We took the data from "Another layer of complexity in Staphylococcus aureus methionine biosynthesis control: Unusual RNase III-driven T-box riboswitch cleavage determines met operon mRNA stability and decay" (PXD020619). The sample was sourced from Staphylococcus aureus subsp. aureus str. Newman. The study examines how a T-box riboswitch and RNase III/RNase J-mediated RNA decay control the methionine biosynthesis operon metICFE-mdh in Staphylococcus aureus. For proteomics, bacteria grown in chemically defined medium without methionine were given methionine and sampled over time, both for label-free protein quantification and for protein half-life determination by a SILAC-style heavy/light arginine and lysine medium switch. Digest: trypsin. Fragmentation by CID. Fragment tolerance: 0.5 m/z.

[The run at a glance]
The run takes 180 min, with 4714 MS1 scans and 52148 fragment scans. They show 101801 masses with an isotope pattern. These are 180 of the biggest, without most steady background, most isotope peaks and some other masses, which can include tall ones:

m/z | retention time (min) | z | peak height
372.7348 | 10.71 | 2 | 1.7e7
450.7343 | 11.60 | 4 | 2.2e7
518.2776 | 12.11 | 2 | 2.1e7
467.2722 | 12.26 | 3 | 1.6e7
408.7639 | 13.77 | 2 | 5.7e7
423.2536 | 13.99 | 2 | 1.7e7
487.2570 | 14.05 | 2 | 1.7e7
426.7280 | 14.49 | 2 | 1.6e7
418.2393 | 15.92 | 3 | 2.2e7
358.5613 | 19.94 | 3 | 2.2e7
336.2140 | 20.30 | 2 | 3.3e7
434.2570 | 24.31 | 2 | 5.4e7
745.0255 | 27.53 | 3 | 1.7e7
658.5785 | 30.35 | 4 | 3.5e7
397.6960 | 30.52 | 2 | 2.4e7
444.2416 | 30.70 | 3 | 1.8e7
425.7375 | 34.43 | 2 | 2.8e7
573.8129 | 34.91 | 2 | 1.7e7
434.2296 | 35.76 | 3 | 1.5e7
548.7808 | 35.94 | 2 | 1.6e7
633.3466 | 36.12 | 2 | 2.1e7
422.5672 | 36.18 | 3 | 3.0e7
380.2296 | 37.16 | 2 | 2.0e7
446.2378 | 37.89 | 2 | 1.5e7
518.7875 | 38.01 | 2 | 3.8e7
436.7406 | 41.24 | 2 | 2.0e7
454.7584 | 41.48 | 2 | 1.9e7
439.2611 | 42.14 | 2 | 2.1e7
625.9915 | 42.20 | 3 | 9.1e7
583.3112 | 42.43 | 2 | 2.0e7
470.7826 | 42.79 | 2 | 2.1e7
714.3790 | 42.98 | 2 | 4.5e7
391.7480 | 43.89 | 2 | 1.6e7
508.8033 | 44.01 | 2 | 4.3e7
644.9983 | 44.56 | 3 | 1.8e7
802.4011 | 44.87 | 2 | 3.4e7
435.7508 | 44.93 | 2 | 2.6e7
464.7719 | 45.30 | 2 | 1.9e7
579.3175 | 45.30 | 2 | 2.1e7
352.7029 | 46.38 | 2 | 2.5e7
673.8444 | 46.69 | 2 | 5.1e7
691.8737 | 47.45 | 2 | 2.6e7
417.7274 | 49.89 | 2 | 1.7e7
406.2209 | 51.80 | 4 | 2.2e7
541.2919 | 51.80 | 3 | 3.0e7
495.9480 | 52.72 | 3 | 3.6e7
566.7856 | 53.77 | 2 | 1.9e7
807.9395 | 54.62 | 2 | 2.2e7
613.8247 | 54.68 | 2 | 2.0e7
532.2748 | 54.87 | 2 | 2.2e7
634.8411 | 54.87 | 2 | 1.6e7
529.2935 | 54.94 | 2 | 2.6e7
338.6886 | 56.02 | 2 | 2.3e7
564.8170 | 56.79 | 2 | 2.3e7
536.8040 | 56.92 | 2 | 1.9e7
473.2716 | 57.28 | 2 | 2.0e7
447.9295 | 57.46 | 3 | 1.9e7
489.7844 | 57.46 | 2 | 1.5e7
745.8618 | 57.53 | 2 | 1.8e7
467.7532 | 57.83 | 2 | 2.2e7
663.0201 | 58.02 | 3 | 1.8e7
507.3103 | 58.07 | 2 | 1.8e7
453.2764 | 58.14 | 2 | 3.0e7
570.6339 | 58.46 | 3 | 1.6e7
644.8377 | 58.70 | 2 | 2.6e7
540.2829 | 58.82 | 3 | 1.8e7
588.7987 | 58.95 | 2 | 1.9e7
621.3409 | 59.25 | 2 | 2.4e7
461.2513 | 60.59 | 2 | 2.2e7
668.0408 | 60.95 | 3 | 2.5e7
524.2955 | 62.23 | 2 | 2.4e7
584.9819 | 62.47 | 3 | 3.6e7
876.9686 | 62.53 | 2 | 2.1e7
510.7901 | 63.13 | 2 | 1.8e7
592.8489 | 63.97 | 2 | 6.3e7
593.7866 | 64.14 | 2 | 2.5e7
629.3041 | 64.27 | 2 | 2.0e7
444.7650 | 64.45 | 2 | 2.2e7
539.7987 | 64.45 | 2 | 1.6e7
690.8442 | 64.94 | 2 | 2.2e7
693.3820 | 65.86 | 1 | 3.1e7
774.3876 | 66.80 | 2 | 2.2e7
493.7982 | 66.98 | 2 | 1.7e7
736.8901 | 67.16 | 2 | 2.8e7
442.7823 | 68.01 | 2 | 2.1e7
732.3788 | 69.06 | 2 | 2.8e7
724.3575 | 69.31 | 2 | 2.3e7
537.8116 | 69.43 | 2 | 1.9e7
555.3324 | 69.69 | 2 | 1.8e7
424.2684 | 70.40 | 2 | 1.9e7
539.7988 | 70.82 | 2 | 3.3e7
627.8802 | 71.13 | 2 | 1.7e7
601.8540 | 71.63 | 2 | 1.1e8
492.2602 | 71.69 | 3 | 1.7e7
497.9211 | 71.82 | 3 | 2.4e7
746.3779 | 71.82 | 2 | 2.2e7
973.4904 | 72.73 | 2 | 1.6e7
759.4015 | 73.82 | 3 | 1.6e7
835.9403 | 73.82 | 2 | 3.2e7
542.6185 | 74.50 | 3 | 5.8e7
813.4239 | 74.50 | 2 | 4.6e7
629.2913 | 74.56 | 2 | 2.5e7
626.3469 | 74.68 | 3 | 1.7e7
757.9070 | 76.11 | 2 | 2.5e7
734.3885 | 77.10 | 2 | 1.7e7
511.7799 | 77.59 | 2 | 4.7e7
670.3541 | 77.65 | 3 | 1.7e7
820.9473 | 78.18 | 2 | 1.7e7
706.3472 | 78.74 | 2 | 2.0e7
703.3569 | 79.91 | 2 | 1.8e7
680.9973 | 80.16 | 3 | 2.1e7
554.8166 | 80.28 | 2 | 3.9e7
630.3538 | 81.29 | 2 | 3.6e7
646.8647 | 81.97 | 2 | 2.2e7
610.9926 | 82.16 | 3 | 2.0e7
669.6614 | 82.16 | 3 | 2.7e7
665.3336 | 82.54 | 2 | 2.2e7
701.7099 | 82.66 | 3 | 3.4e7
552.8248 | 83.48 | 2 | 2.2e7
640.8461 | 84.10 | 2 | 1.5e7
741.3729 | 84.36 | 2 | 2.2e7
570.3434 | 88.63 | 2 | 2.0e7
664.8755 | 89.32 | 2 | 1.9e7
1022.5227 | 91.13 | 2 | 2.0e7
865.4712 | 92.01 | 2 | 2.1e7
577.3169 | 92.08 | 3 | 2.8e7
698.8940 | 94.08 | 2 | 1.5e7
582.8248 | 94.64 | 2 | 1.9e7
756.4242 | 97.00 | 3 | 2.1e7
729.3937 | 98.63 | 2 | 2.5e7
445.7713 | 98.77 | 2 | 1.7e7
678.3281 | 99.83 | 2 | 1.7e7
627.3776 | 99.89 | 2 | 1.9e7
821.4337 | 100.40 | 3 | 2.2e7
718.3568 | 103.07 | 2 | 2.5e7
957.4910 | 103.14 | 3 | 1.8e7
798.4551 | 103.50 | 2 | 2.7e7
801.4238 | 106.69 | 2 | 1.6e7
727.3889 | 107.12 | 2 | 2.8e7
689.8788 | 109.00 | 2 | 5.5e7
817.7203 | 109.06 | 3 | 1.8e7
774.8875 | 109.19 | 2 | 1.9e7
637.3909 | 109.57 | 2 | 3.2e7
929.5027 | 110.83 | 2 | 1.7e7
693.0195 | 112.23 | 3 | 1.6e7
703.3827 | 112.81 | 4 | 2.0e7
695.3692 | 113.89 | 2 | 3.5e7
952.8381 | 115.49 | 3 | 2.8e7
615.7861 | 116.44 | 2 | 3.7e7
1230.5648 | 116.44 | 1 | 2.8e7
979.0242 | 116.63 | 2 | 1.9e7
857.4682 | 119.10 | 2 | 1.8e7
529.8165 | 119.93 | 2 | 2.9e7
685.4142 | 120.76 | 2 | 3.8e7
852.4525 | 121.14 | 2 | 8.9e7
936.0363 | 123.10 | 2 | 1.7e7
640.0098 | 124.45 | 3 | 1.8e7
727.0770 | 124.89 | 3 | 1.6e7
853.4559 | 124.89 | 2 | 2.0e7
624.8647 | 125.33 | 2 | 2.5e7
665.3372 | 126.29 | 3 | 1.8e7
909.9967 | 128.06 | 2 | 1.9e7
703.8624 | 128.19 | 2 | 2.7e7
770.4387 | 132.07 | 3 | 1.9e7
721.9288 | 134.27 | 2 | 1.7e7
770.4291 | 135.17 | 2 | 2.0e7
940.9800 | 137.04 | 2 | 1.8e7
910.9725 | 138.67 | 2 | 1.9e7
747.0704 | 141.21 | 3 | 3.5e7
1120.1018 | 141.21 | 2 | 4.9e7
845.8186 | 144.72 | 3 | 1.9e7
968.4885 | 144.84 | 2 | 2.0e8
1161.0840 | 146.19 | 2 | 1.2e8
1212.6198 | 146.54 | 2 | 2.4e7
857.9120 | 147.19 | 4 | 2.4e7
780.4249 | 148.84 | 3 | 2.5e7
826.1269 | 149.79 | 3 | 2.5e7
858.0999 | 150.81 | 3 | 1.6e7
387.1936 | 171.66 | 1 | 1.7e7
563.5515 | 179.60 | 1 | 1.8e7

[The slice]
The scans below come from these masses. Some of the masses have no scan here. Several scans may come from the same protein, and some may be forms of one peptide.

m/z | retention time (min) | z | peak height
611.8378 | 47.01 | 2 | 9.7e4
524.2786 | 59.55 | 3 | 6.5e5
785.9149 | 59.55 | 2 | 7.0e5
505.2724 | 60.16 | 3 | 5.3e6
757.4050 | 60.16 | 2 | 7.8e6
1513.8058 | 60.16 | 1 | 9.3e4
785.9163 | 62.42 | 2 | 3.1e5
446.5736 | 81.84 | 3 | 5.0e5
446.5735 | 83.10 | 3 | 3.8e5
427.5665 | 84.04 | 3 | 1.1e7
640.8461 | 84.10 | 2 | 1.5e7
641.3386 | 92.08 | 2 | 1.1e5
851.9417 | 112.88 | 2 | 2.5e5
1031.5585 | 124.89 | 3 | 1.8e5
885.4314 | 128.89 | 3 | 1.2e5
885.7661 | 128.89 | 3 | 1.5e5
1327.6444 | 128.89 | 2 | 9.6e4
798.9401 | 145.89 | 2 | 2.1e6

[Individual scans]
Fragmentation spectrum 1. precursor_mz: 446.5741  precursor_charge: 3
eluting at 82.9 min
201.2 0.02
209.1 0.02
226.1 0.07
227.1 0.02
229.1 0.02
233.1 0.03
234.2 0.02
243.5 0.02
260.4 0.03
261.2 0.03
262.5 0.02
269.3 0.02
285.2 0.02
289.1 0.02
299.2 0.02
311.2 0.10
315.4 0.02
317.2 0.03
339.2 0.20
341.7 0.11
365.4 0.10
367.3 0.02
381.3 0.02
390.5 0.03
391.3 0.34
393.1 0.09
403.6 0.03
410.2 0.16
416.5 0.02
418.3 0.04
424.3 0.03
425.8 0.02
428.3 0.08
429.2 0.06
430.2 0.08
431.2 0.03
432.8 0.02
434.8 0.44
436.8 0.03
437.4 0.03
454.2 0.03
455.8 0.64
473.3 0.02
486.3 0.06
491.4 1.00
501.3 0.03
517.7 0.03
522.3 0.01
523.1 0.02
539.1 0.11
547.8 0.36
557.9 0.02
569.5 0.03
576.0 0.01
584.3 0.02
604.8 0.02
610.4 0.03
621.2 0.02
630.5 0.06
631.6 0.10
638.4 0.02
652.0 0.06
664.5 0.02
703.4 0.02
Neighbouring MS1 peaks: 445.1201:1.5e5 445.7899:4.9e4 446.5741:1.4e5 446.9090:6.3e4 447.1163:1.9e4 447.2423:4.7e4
Proposed peptide: ENLAEVLDK[Carbamidomethyl]HL
Match confidence: 55%
Also possible: ENLAEVLDKH[Carbamidomethyl]L (confidence 15%)
The doubt is over which residue is modified.
Source protein: Thioredoxin (trxA, P0A0K6), if the peptide is right
Fragment assignments under the best match:
mz,ion
226.1,b2-H2O
339.2,b3-H2O
341.7,y5++
391.3,y6++
410.2,b4-H2O
428.3,b4
454.2,y3
455.8,y7++
491.4,y8++
547.8,y9++

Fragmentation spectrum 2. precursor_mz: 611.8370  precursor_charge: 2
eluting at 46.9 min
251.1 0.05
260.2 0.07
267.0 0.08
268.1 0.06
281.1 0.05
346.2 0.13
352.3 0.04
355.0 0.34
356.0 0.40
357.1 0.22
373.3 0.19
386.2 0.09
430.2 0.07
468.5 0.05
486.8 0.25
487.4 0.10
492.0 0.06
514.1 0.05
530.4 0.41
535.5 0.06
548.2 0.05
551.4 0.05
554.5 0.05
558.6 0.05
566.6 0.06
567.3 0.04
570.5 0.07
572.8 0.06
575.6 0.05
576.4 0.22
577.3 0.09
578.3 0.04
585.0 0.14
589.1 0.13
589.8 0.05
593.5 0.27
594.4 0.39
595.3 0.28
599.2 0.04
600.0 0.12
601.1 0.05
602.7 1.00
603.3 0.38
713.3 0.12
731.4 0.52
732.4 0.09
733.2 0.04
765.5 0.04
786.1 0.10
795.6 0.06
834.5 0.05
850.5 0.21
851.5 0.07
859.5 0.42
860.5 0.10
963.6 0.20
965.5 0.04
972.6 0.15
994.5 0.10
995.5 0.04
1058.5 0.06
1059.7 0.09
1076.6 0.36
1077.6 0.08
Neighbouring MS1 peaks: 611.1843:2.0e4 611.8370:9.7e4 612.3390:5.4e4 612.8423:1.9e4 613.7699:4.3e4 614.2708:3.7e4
Proposed peptide: YSLKENDLIK
Match confidence: 99%
Source protein: Uncharacterized protein (NWMN_1552, A0A0H3K8W7)
Fragment assignments:
mz,ion
251.1,b2
260.2,y2
346.2,b3-H2O
373.3,y3
486.8,y8++
530.4,y9++
602.7,parent-H2O++
731.4,y6
732.4,y6 M+1
850.5,b7
851.5,b7 M+1
859.5,y7
860.5,y7 M+1
963.6,b8
972.6,y8
1058.5,b9-H2O
1059.7,y9
1076.6,b9
1077.6,b9 M+1

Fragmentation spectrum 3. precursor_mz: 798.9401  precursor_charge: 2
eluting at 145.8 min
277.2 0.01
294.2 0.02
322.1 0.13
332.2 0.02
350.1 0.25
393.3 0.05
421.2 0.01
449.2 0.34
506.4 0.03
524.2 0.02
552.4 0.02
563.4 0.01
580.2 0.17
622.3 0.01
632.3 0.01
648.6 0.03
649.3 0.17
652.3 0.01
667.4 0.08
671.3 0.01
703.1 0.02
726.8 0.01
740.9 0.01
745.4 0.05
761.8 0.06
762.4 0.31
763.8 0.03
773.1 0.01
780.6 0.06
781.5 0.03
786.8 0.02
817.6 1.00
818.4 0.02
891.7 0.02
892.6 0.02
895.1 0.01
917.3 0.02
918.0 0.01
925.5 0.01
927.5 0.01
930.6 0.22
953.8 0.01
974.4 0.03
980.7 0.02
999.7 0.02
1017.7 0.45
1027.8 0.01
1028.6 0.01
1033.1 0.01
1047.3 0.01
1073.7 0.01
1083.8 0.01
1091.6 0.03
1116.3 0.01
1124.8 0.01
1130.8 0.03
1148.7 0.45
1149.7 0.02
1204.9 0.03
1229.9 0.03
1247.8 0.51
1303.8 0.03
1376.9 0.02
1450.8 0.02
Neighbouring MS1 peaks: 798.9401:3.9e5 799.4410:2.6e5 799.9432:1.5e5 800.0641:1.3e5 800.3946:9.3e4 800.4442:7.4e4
Proposed peptide: [Carbamidomethyl]-YEVMSIPTLIVFK
Match confidence: 70%
Also possible: YE[Carbamidomethyl]VMSIPTLIVFK (confidence 10%)
The doubt is over which residue is modified.
Source protein: Thioredoxin (trxA, P0A0K6), if the peptide is right
Fragment assignments under the best match:
mz,ion
294.2,y2
322.1,a2
350.1,b2
393.3,y3
449.2,b3
506.4,y4
580.2,b4
649.3,b5-H2O
667.4,b5
762.4,b6-H2O
780.6,b6
781.5,b6 M+1
817.6,y7
818.4,y7 M+1
930.6,y8
1017.7,y9
1091.6,b9
1130.8,y10-H2O
1148.7,y10
1149.7,y10 M+1
1204.9,b10
1229.9,y11-H2O
1247.8,y11
1303.8,b11
1450.8,b12

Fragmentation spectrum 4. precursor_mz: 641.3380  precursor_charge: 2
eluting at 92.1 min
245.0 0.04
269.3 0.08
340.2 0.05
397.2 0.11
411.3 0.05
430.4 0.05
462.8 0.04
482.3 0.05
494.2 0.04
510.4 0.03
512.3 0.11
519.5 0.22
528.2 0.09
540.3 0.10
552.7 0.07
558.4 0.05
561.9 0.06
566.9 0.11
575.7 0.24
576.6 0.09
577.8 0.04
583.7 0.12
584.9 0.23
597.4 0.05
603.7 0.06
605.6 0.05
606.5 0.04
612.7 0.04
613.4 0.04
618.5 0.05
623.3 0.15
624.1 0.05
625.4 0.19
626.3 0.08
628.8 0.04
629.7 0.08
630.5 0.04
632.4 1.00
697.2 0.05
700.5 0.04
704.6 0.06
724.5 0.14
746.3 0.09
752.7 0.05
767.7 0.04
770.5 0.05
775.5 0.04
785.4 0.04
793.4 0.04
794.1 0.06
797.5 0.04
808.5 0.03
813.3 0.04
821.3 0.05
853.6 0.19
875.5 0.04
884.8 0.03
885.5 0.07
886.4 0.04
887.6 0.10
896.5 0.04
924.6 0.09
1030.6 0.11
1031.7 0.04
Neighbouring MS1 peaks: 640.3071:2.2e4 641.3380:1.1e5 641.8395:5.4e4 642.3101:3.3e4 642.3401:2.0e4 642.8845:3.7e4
Proposed peptide: EN[Deamidated]LAEVLDKHL
Match confidence: 98%
Source protein: Thioredoxin (trxA, P0A0K6)
Fragment assignments:
mz,ion
269.3,y2
340.2,b3-H2O
397.2,y3
411.3,b4-H2O
512.3,y4
519.5,y9++
540.3,b5-H2O
558.4,b5
625.4,y5
626.3,y5 M+1
632.4,parent-H2O++
724.5,y6
770.5,b7
853.6,y7
885.5,b8
886.4,b8 M+1
924.6,y8

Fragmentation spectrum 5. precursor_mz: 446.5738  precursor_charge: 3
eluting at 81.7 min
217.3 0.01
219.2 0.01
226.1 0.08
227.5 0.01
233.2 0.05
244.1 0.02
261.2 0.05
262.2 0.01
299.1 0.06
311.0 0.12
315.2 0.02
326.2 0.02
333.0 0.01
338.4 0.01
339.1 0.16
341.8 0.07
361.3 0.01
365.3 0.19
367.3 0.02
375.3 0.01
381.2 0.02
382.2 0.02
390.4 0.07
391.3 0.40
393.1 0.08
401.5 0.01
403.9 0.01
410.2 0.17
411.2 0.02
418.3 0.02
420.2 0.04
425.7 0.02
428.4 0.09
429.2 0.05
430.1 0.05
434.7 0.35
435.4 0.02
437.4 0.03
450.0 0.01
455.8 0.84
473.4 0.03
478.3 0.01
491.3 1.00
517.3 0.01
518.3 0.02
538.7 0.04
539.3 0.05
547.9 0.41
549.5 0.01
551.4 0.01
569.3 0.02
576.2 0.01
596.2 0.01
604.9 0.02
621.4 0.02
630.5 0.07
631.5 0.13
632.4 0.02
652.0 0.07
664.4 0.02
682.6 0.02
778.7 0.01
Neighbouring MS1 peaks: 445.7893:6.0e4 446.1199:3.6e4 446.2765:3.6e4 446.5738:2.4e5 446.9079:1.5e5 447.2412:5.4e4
Proposed peptide: ENLAEVLDKH[Carbamidomethyl]L
Match confidence: 60%
Also possible: ENLAEVLDK[Carbamidomethyl]HL (confidence 10%)
The doubt is over which residue is modified.
Source protein: Thioredoxin (trxA, P0A0K6), if the peptide is right
Fragment assignments under the best match:
mz,ion
226.1,b2-H2O
244.1,b2
326.2,y2
339.1,b3-H2O
341.8,y5++
391.3,y6++
410.2,b4-H2O
411.2,b4-H2O M+1
428.4,b4
455.8,y7++
491.3,y8++
547.9,y9++
569.3,y4
604.9,y10++
664.4,y5-H2O

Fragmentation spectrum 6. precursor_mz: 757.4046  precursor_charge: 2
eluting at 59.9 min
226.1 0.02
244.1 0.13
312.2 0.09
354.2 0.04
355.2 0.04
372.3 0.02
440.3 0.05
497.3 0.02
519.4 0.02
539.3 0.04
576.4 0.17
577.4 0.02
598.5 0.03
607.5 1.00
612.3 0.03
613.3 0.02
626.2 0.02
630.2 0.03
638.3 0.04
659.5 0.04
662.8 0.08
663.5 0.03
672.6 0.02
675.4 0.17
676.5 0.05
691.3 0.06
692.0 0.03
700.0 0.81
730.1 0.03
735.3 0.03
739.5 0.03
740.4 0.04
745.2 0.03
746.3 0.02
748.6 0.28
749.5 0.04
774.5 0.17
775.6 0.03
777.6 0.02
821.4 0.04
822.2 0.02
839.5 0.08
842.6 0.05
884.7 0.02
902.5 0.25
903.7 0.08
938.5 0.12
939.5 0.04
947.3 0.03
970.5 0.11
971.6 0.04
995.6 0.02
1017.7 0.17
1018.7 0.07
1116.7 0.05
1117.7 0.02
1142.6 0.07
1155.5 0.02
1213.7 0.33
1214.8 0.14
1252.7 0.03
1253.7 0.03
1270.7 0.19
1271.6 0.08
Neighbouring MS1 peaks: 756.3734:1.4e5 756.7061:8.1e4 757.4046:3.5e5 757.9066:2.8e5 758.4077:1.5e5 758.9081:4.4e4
Proposed peptide: DGQPVDKVVGFQPK
Match confidence: 99%
Source protein: Thioredoxin (trxA, P0A0K6)
Fragment assignments:
mz,ion
226.1,y2-H2O
244.1,y2
354.2,y3-H2O
355.2,y3-NH3
372.3,y3
497.3,b5
519.4,y4
576.4,y5
577.4,y5 M+1
607.5,y11++
612.3,b6
675.4,y6
676.5,y6 M+1
700.0,y13++
740.4,b7
748.6,parent-H2O++
774.5,y7
775.6,y7 M+1
821.4,b8-H2O
839.5,b8
902.5,y8
938.5,b9
939.5,b9 M+1
995.6,b10
1017.7,y9
1018.7,y9 M+1
1116.7,y10
1117.7,y10 M+1
1142.6,b11
1213.7,y11
1214.8,y11 M+1
1252.7,b12-H2O
1270.7,b12
1271.6,b12 M+1

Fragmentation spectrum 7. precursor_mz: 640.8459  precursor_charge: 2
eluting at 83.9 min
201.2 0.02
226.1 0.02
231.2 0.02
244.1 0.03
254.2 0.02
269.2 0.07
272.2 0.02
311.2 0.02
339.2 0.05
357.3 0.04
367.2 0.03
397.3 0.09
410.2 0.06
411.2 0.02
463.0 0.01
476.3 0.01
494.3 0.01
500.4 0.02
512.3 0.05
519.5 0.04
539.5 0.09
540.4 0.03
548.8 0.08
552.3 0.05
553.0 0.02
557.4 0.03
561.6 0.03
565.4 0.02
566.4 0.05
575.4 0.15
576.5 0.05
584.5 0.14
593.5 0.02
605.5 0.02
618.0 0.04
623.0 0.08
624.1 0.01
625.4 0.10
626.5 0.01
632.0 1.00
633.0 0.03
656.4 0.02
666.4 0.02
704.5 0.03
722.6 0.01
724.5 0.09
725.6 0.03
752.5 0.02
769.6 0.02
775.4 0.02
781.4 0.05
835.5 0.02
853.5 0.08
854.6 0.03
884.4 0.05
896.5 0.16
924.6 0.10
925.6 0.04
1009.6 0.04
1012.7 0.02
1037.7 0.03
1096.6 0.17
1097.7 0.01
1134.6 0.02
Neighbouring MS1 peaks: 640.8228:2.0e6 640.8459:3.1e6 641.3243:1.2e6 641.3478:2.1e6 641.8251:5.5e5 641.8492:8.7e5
Relative to scan 4, the neutral mass is about 0.98 Da lighter. The peaks in common include that scan's y2, y3, y4, y5, y6, y7, y8 and y9++.
Proposed peptide: ENLAEVLDKHL
Match confidence: 99%
Source protein: Thioredoxin (trxA, P0A0K6)
Fragment assignments:
mz,ion
226.1,b2-H2O
244.1,b2
269.2,y2
339.2,b3-H2O
357.3,b3
397.3,y3
410.2,b4-H2O
512.3,y4
519.5,y9++
557.4,b5
575.4,b10++
625.4,y5
626.5,y5 M+1
632.0,parent-H2O++
656.4,b6
724.5,y6
725.6,y6 M+1
752.5,b7-NH3
769.6,b7
835.5,y7-H2O
853.5,y7
854.6,y7 M+1
884.4,b8
924.6,y8
925.6,y8 M+1
1037.7,y9

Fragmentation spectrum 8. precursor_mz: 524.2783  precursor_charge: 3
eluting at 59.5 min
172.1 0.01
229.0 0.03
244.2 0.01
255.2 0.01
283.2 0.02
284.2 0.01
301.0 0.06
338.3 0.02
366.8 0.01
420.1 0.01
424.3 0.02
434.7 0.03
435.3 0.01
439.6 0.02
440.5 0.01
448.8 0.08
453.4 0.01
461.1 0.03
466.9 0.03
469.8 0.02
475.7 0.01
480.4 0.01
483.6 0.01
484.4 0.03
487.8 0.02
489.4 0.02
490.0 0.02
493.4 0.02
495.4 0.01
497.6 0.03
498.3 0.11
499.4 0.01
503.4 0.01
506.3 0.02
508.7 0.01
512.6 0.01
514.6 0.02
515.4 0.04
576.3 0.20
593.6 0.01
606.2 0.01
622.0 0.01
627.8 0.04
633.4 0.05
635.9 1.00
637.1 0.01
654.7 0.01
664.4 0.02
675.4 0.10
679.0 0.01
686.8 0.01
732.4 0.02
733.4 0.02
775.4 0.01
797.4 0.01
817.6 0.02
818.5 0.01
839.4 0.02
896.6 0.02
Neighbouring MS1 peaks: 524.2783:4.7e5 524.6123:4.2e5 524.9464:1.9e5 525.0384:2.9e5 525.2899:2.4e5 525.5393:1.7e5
Proposed peptide: DGQPVDK[Carbamidomethyl]VVGFQPK
Match confidence: 35%
Source protein: Thioredoxin (trxA, P0A0K6), if the peptide is right
Fragment assignments:
mz,ion
283.2,b3-H2O
301.0,b3
448.8,b8++
498.3,b9++
576.3,y5
635.9,y11++
675.4,y6
896.6,b8

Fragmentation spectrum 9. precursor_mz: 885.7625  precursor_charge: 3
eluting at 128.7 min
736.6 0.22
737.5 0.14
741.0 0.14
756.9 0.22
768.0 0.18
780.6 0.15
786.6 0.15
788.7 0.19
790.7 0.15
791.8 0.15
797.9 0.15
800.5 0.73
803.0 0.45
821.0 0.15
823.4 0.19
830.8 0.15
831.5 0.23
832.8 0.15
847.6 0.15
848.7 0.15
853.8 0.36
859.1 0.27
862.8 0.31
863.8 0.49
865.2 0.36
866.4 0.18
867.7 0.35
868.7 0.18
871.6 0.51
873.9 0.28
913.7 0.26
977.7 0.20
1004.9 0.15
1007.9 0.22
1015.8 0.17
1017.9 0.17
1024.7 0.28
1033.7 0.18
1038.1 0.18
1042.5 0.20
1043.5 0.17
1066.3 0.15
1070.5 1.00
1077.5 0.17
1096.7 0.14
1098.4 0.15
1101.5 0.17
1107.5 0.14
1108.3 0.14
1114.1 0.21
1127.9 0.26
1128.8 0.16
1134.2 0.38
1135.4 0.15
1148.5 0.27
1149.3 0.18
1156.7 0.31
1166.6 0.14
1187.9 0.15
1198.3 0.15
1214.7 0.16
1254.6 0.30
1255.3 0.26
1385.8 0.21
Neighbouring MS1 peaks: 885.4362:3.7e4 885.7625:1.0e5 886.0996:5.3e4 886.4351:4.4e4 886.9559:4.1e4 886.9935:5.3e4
Proposed peptide: VYNTEFEMQQDLNELGQNLQLK as its M+1 isotope
Match confidence: 85%
Also possible: VYN[Deamidated]TEFEMQQDLNELGQNLQLK (confidence 5%)
A deamidated peptide is hard to tell from a heavier isotope of the unmodified one.
Source protein: Uncharacterized protein (NWMN_1552, A0A0H3K8W7)
Fragment assignments under the best match:
mz,ion
800.5,y7
821.0,y14++
862.8,b14-H2O++
871.6,b14++
913.7,y8
1024.7,y17++ or y9-H2O
1042.5,y9
1043.5,y9 M+1
1134.2,b19++
1156.7,y10
1198.3,b20++

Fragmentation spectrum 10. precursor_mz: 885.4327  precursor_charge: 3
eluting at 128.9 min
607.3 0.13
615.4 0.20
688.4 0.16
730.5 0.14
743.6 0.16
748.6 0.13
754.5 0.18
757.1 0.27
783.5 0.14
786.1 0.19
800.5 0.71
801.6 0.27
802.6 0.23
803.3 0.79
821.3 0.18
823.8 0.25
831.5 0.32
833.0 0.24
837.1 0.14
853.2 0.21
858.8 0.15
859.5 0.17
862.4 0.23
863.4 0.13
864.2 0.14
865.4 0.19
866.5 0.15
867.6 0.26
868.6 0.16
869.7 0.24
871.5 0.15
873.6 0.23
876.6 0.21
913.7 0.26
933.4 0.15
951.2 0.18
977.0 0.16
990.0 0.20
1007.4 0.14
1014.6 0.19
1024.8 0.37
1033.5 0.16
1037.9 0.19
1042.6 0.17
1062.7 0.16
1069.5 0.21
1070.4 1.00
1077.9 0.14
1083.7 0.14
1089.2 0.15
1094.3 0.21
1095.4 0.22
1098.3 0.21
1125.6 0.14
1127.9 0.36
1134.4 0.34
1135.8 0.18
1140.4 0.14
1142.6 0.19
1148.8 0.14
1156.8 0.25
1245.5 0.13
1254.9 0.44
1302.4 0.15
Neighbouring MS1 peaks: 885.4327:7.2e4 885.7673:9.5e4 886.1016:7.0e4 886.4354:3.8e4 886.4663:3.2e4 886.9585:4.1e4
Proposed peptide: VYNTEFEMQQDLNELGQNLQLK
Match confidence: 99%
Source protein: Uncharacterized protein (NWMN_1552, A0A0H3K8W7)
Fragment assignments:
mz,ion
607.3,b5
615.4,y5
743.6,y6
754.5,b6
757.1,y13++
800.5,y7
801.6,y7 M+1
821.3,y14++
871.5,b14++
913.7,y8
951.2,y16++
1014.6,b8
1024.8,y17++
1042.6,y9
1077.9,b18++
1089.2,y18++
1134.4,b19++
1142.6,b9
1156.8,y10
1254.9,b21++

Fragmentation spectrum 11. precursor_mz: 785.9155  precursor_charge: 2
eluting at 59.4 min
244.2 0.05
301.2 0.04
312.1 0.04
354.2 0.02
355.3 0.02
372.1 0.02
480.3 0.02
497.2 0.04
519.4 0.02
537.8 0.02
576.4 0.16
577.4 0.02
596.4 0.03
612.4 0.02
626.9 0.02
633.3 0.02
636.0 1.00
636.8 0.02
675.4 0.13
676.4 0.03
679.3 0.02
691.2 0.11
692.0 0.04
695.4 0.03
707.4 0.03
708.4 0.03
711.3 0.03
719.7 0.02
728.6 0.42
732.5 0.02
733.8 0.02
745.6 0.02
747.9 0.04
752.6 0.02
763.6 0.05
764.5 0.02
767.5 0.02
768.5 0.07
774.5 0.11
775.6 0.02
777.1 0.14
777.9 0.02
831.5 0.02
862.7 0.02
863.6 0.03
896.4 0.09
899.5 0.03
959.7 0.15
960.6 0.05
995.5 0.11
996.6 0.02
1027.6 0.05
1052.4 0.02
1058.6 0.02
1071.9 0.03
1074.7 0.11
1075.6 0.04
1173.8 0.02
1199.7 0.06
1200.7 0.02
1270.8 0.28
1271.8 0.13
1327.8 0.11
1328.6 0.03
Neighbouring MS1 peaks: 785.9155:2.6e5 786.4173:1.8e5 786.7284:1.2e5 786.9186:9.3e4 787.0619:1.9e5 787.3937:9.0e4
Compared with scan 6, this peptide measures about 57.02 Da heavier. The peaks in common include scan 6's b5, b6, y2, y3, y4, y5, y6 and y7. Shifted by that mass: scan 6's b8 to 896.4, b9 to 995.5, b10 to 1052.4, b11 to 1199.7, b12 to 1327.8.
Proposed peptide: DGQPVDK[Carbamidomethyl]VVGFQPK
Match confidence: 75%
Source protein: Thioredoxin (trxA, P0A0K6), if the peptide is right
Fragment assignments:
mz,ion
244.2,y2
301.2,b3
354.2,y3-H2O
355.3,y3-NH3
372.1,y3
497.2,b5
519.4,y4
537.8,y9++
576.4,y5
577.4,y5 M+1
612.4,b6
636.0,y11++
675.4,y6
676.4,y6 M+1
691.2,y12-H2O++
728.6,y13++
774.5,y7
775.6,y7 M+1
777.1,parent-H2O++
896.4,b8
959.7,y8
960.6,y8 M+1
995.5,b9
996.6,b9 M+1
1052.4,b10
1074.7,y9
1075.6,y9 M+1
1173.8,y10
1199.7,b11
1200.7,b11 M+1
1270.8,y11
1271.8,y11 M+1
1327.8,b12
1328.6,b12 M+1

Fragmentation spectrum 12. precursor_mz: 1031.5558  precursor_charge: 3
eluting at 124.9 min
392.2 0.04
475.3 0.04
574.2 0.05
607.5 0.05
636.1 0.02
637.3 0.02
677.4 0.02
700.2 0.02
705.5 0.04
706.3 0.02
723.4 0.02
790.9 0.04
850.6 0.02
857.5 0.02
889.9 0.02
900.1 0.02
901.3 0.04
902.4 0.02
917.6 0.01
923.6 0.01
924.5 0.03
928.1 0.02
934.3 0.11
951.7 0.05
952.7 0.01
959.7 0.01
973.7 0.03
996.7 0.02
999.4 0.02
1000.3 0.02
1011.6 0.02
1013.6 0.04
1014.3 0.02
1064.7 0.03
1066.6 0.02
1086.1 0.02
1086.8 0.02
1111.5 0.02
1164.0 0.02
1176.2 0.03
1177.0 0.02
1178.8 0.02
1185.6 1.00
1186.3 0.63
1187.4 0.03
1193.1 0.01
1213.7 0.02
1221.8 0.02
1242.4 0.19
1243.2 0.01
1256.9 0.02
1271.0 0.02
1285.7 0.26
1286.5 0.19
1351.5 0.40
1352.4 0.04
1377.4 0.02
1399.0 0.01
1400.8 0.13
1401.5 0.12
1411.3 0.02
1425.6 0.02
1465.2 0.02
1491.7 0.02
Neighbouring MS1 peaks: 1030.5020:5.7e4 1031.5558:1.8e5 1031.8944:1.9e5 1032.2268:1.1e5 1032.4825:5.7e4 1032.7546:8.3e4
Proposed peptide: YEVMSIPTLIVFK[Carboxymethyl]DGQPVDKVVGFQPK
Match confidence: 70%
Source protein: Thioredoxin (trxA, P0A0K6), if the peptide is right
Fragment assignments:
mz,ion
392.2,b3
607.5,y11++
705.5,b6-H2O
706.3,b6-H2O M+1
850.6,y15++
901.3,y24+++
934.3,y25+++
973.7,y17++
1185.6,y21++
1213.7,y11
1242.4,y22++
1285.7,y23++
1351.5,y24++
1400.8,y25++

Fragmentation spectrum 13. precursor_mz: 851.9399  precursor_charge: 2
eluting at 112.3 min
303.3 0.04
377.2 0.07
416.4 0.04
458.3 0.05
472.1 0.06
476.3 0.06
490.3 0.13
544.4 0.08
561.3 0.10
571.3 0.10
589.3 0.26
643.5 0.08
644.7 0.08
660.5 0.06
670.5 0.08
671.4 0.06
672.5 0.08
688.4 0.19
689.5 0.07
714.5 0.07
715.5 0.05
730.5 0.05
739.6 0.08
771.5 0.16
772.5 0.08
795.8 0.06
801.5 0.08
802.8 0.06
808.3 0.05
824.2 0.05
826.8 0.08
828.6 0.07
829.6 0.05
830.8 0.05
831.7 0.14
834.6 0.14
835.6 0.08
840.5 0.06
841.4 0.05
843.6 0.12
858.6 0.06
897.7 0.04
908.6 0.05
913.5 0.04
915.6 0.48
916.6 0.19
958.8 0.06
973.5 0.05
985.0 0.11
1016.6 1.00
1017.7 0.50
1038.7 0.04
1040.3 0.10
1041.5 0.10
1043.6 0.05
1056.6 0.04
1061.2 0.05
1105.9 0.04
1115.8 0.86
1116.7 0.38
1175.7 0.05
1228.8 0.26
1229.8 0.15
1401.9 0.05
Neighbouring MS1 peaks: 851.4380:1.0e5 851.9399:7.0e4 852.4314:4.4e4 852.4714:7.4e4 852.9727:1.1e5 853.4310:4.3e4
Proposed peptide: no confident match

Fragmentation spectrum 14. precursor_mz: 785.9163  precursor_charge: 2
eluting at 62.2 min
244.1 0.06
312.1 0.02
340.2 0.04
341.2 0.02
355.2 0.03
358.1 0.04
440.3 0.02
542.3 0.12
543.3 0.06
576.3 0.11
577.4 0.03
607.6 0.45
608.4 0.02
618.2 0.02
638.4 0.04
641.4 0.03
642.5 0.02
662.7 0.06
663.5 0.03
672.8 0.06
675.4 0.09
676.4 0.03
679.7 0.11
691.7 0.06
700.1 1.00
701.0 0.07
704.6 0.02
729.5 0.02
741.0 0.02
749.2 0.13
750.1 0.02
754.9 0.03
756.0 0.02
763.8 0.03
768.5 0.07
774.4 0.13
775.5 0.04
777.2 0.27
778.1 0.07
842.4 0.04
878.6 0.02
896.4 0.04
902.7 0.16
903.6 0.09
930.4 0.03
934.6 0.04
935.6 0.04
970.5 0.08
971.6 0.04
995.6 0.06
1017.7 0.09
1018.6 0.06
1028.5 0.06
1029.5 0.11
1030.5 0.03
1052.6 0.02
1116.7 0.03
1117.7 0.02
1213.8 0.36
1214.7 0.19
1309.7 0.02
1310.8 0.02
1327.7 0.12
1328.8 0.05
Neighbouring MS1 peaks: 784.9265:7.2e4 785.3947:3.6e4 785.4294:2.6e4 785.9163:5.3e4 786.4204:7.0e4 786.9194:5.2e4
Against scan 6, this peptide measures about 57.02 Da heavier. Recurring here: scan 6's y6, y7, y8, y9, y10, y11, y11++ and y13++. Moved by the same mass: scan 6's b8 to 896.4, b9 to 995.6, b10 to 1052.6, b12 to 1327.7.
Proposed peptide: [Carbamidomethyl]-DGQPVDKVVGFQPK
Match confidence: 50%
Also possible: D[Carbamidomethyl]GQPVDKVVGFQPK (confidence 20%)
The doubt is over which residue is modified.
Source protein: Thioredoxin (trxA, P0A0K6), if the peptide is right
Fragment assignments under the best match:
mz,ion
244.1,y2
340.2,b3-H2O
355.2,y3-NH3
358.1,b3
576.3,y5
577.4,y5 M+1
607.6,y11++
641.4,a6
675.4,y6
676.4,y6 M+1
700.1,y13++
774.4,y7
775.5,y7 M+1
777.2,parent-H2O++
878.6,b8-H2O
896.4,b8
902.7,y8
903.6,y8 M+1
995.6,b9
1017.7,y9
1018.6,y9 M+1
1052.6,b10
1116.7,y10
1213.8,y11
1214.7,y11 M+1
1309.7,b12-H2O
1327.7,b12
1328.8,b12 M+1

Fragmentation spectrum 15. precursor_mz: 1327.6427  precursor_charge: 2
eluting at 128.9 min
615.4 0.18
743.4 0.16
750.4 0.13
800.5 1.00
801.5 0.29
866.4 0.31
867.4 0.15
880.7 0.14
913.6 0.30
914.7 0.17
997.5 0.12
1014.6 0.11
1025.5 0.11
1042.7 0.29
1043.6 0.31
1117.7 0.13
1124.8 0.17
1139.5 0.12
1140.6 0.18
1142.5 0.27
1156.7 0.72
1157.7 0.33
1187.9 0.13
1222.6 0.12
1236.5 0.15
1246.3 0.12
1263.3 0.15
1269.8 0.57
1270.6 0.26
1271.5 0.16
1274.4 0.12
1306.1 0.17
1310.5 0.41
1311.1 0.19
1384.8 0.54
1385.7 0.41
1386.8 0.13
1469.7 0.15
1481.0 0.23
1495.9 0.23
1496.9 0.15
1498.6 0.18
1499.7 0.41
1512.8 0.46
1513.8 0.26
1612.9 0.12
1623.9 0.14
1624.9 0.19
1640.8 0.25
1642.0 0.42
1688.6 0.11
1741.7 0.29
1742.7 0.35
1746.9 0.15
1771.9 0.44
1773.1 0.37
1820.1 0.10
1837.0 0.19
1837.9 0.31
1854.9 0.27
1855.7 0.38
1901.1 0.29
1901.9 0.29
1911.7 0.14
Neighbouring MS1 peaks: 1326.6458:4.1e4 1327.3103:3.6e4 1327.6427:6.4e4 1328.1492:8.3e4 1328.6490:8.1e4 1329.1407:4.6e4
The same neutral mass as scan 10, in a different charge state and at about the same time. Recurring here: scan 10's b8, b9, y5, y6, y7, y8, y9 and y10.
Proposed peptide: VYNTEFEMQQDLNELGQNLQLK
Match confidence: 99%
Source protein: Uncharacterized protein (NWMN_1552, A0A0H3K8W7)
Fragment assignments:
mz,ion
615.4,y5
743.4,y6
800.5,y7
801.5,y7 M+1
866.4,b7-NH3
867.4,b7-NH3 M+1
913.6,y8
914.7,y8 M+1
997.5,b8-NH3
1014.6,b8
1025.5,y9-NH3
1042.7,y9
1142.5,b9
1156.7,y10
1157.7,y10 M+1
1269.8,y11
1270.6,b10
1271.5,b10 M+1
1384.8,y12
1385.7,y12 M+1
1498.6,b12
1512.8,y13
1513.8,y13 M+1
1623.9,y14-NH3
1640.8,y14
1741.7,b14
1742.7,b14 M+1
1771.9,y15
1773.1,y15 M+1
1837.0,b15-H2O
1837.9,b15-NH3
1854.9,b15
1855.7,b15 M+1
1901.1,y16

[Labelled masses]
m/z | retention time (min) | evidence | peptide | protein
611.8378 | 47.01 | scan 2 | YSLKENDLIK | Uncharacterized protein (A0A0H3K8W7)
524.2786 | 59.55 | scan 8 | DGQPVDK[Carbamidomethyl]VVGFQPK (only a guess) | trxA, if the peptide is right
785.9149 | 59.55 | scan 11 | DGQPVDK[Carbamidomethyl]VVGFQPK (uncertain) | trxA, if the peptide is right
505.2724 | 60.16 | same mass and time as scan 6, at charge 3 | DGQPVDKVVGFQPK | trxA
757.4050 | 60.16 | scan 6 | DGQPVDKVVGFQPK | trxA
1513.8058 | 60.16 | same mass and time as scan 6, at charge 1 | DGQPVDKVVGFQPK | trxA
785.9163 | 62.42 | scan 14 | [Carbamidomethyl]-DGQPVDKVVGFQPK (uncertain) | trxA, if the peptide is right
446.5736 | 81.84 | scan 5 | ENLAEVLDKH[Carbamidomethyl]L (uncertain) | trxA, if the peptide is right
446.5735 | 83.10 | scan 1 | ENLAEVLDK[Carbamidomethyl]HL (uncertain) | trxA, if the peptide is right
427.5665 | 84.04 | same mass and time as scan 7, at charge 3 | ENLAEVLDKHL | trxA
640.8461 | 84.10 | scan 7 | ENLAEVLDKHL | trxA
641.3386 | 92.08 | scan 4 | EN[Deamidated]LAEVLDKHL | trxA
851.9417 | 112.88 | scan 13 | unknown | -
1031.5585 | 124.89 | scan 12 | YEVMSIPTLIVFK[Carboxymethyl]DGQPVDKVVGFQPK (uncertain) | trxA, if the peptide is right
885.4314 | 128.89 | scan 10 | VYNTEFEMQQDLNELGQNLQLK | Uncharacterized protein (A0A0H3K8W7)
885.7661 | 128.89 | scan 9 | VYNTEFEMQQDLNELGQNLQLK as its M+1 isotope | Uncharacterized protein (A0A0H3K8W7)
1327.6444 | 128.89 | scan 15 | VYNTEFEMQQDLNELGQNLQLK | Uncharacterized protein (A0A0H3K8W7)
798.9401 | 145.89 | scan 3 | [Carbamidomethyl]-YEVMSIPTLIVFK (uncertain) | trxA, if the peptide is right

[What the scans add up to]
- Scans 2, 9, 10 and 15: 2 peptides of Uncharacterized protein (NWMN_1552, A0A0H3K8W7). These scans cover residues 66-75 and 130-151 of its 157 residues.
- Scans 4, 6 and 7: 2 peptides of Thioredoxin (trxA, P0A0K6). These scans cover residues 80-104 of its 104 residues. Scans 1, 3, 5, 8, 11, 12 and 14 may belong here too.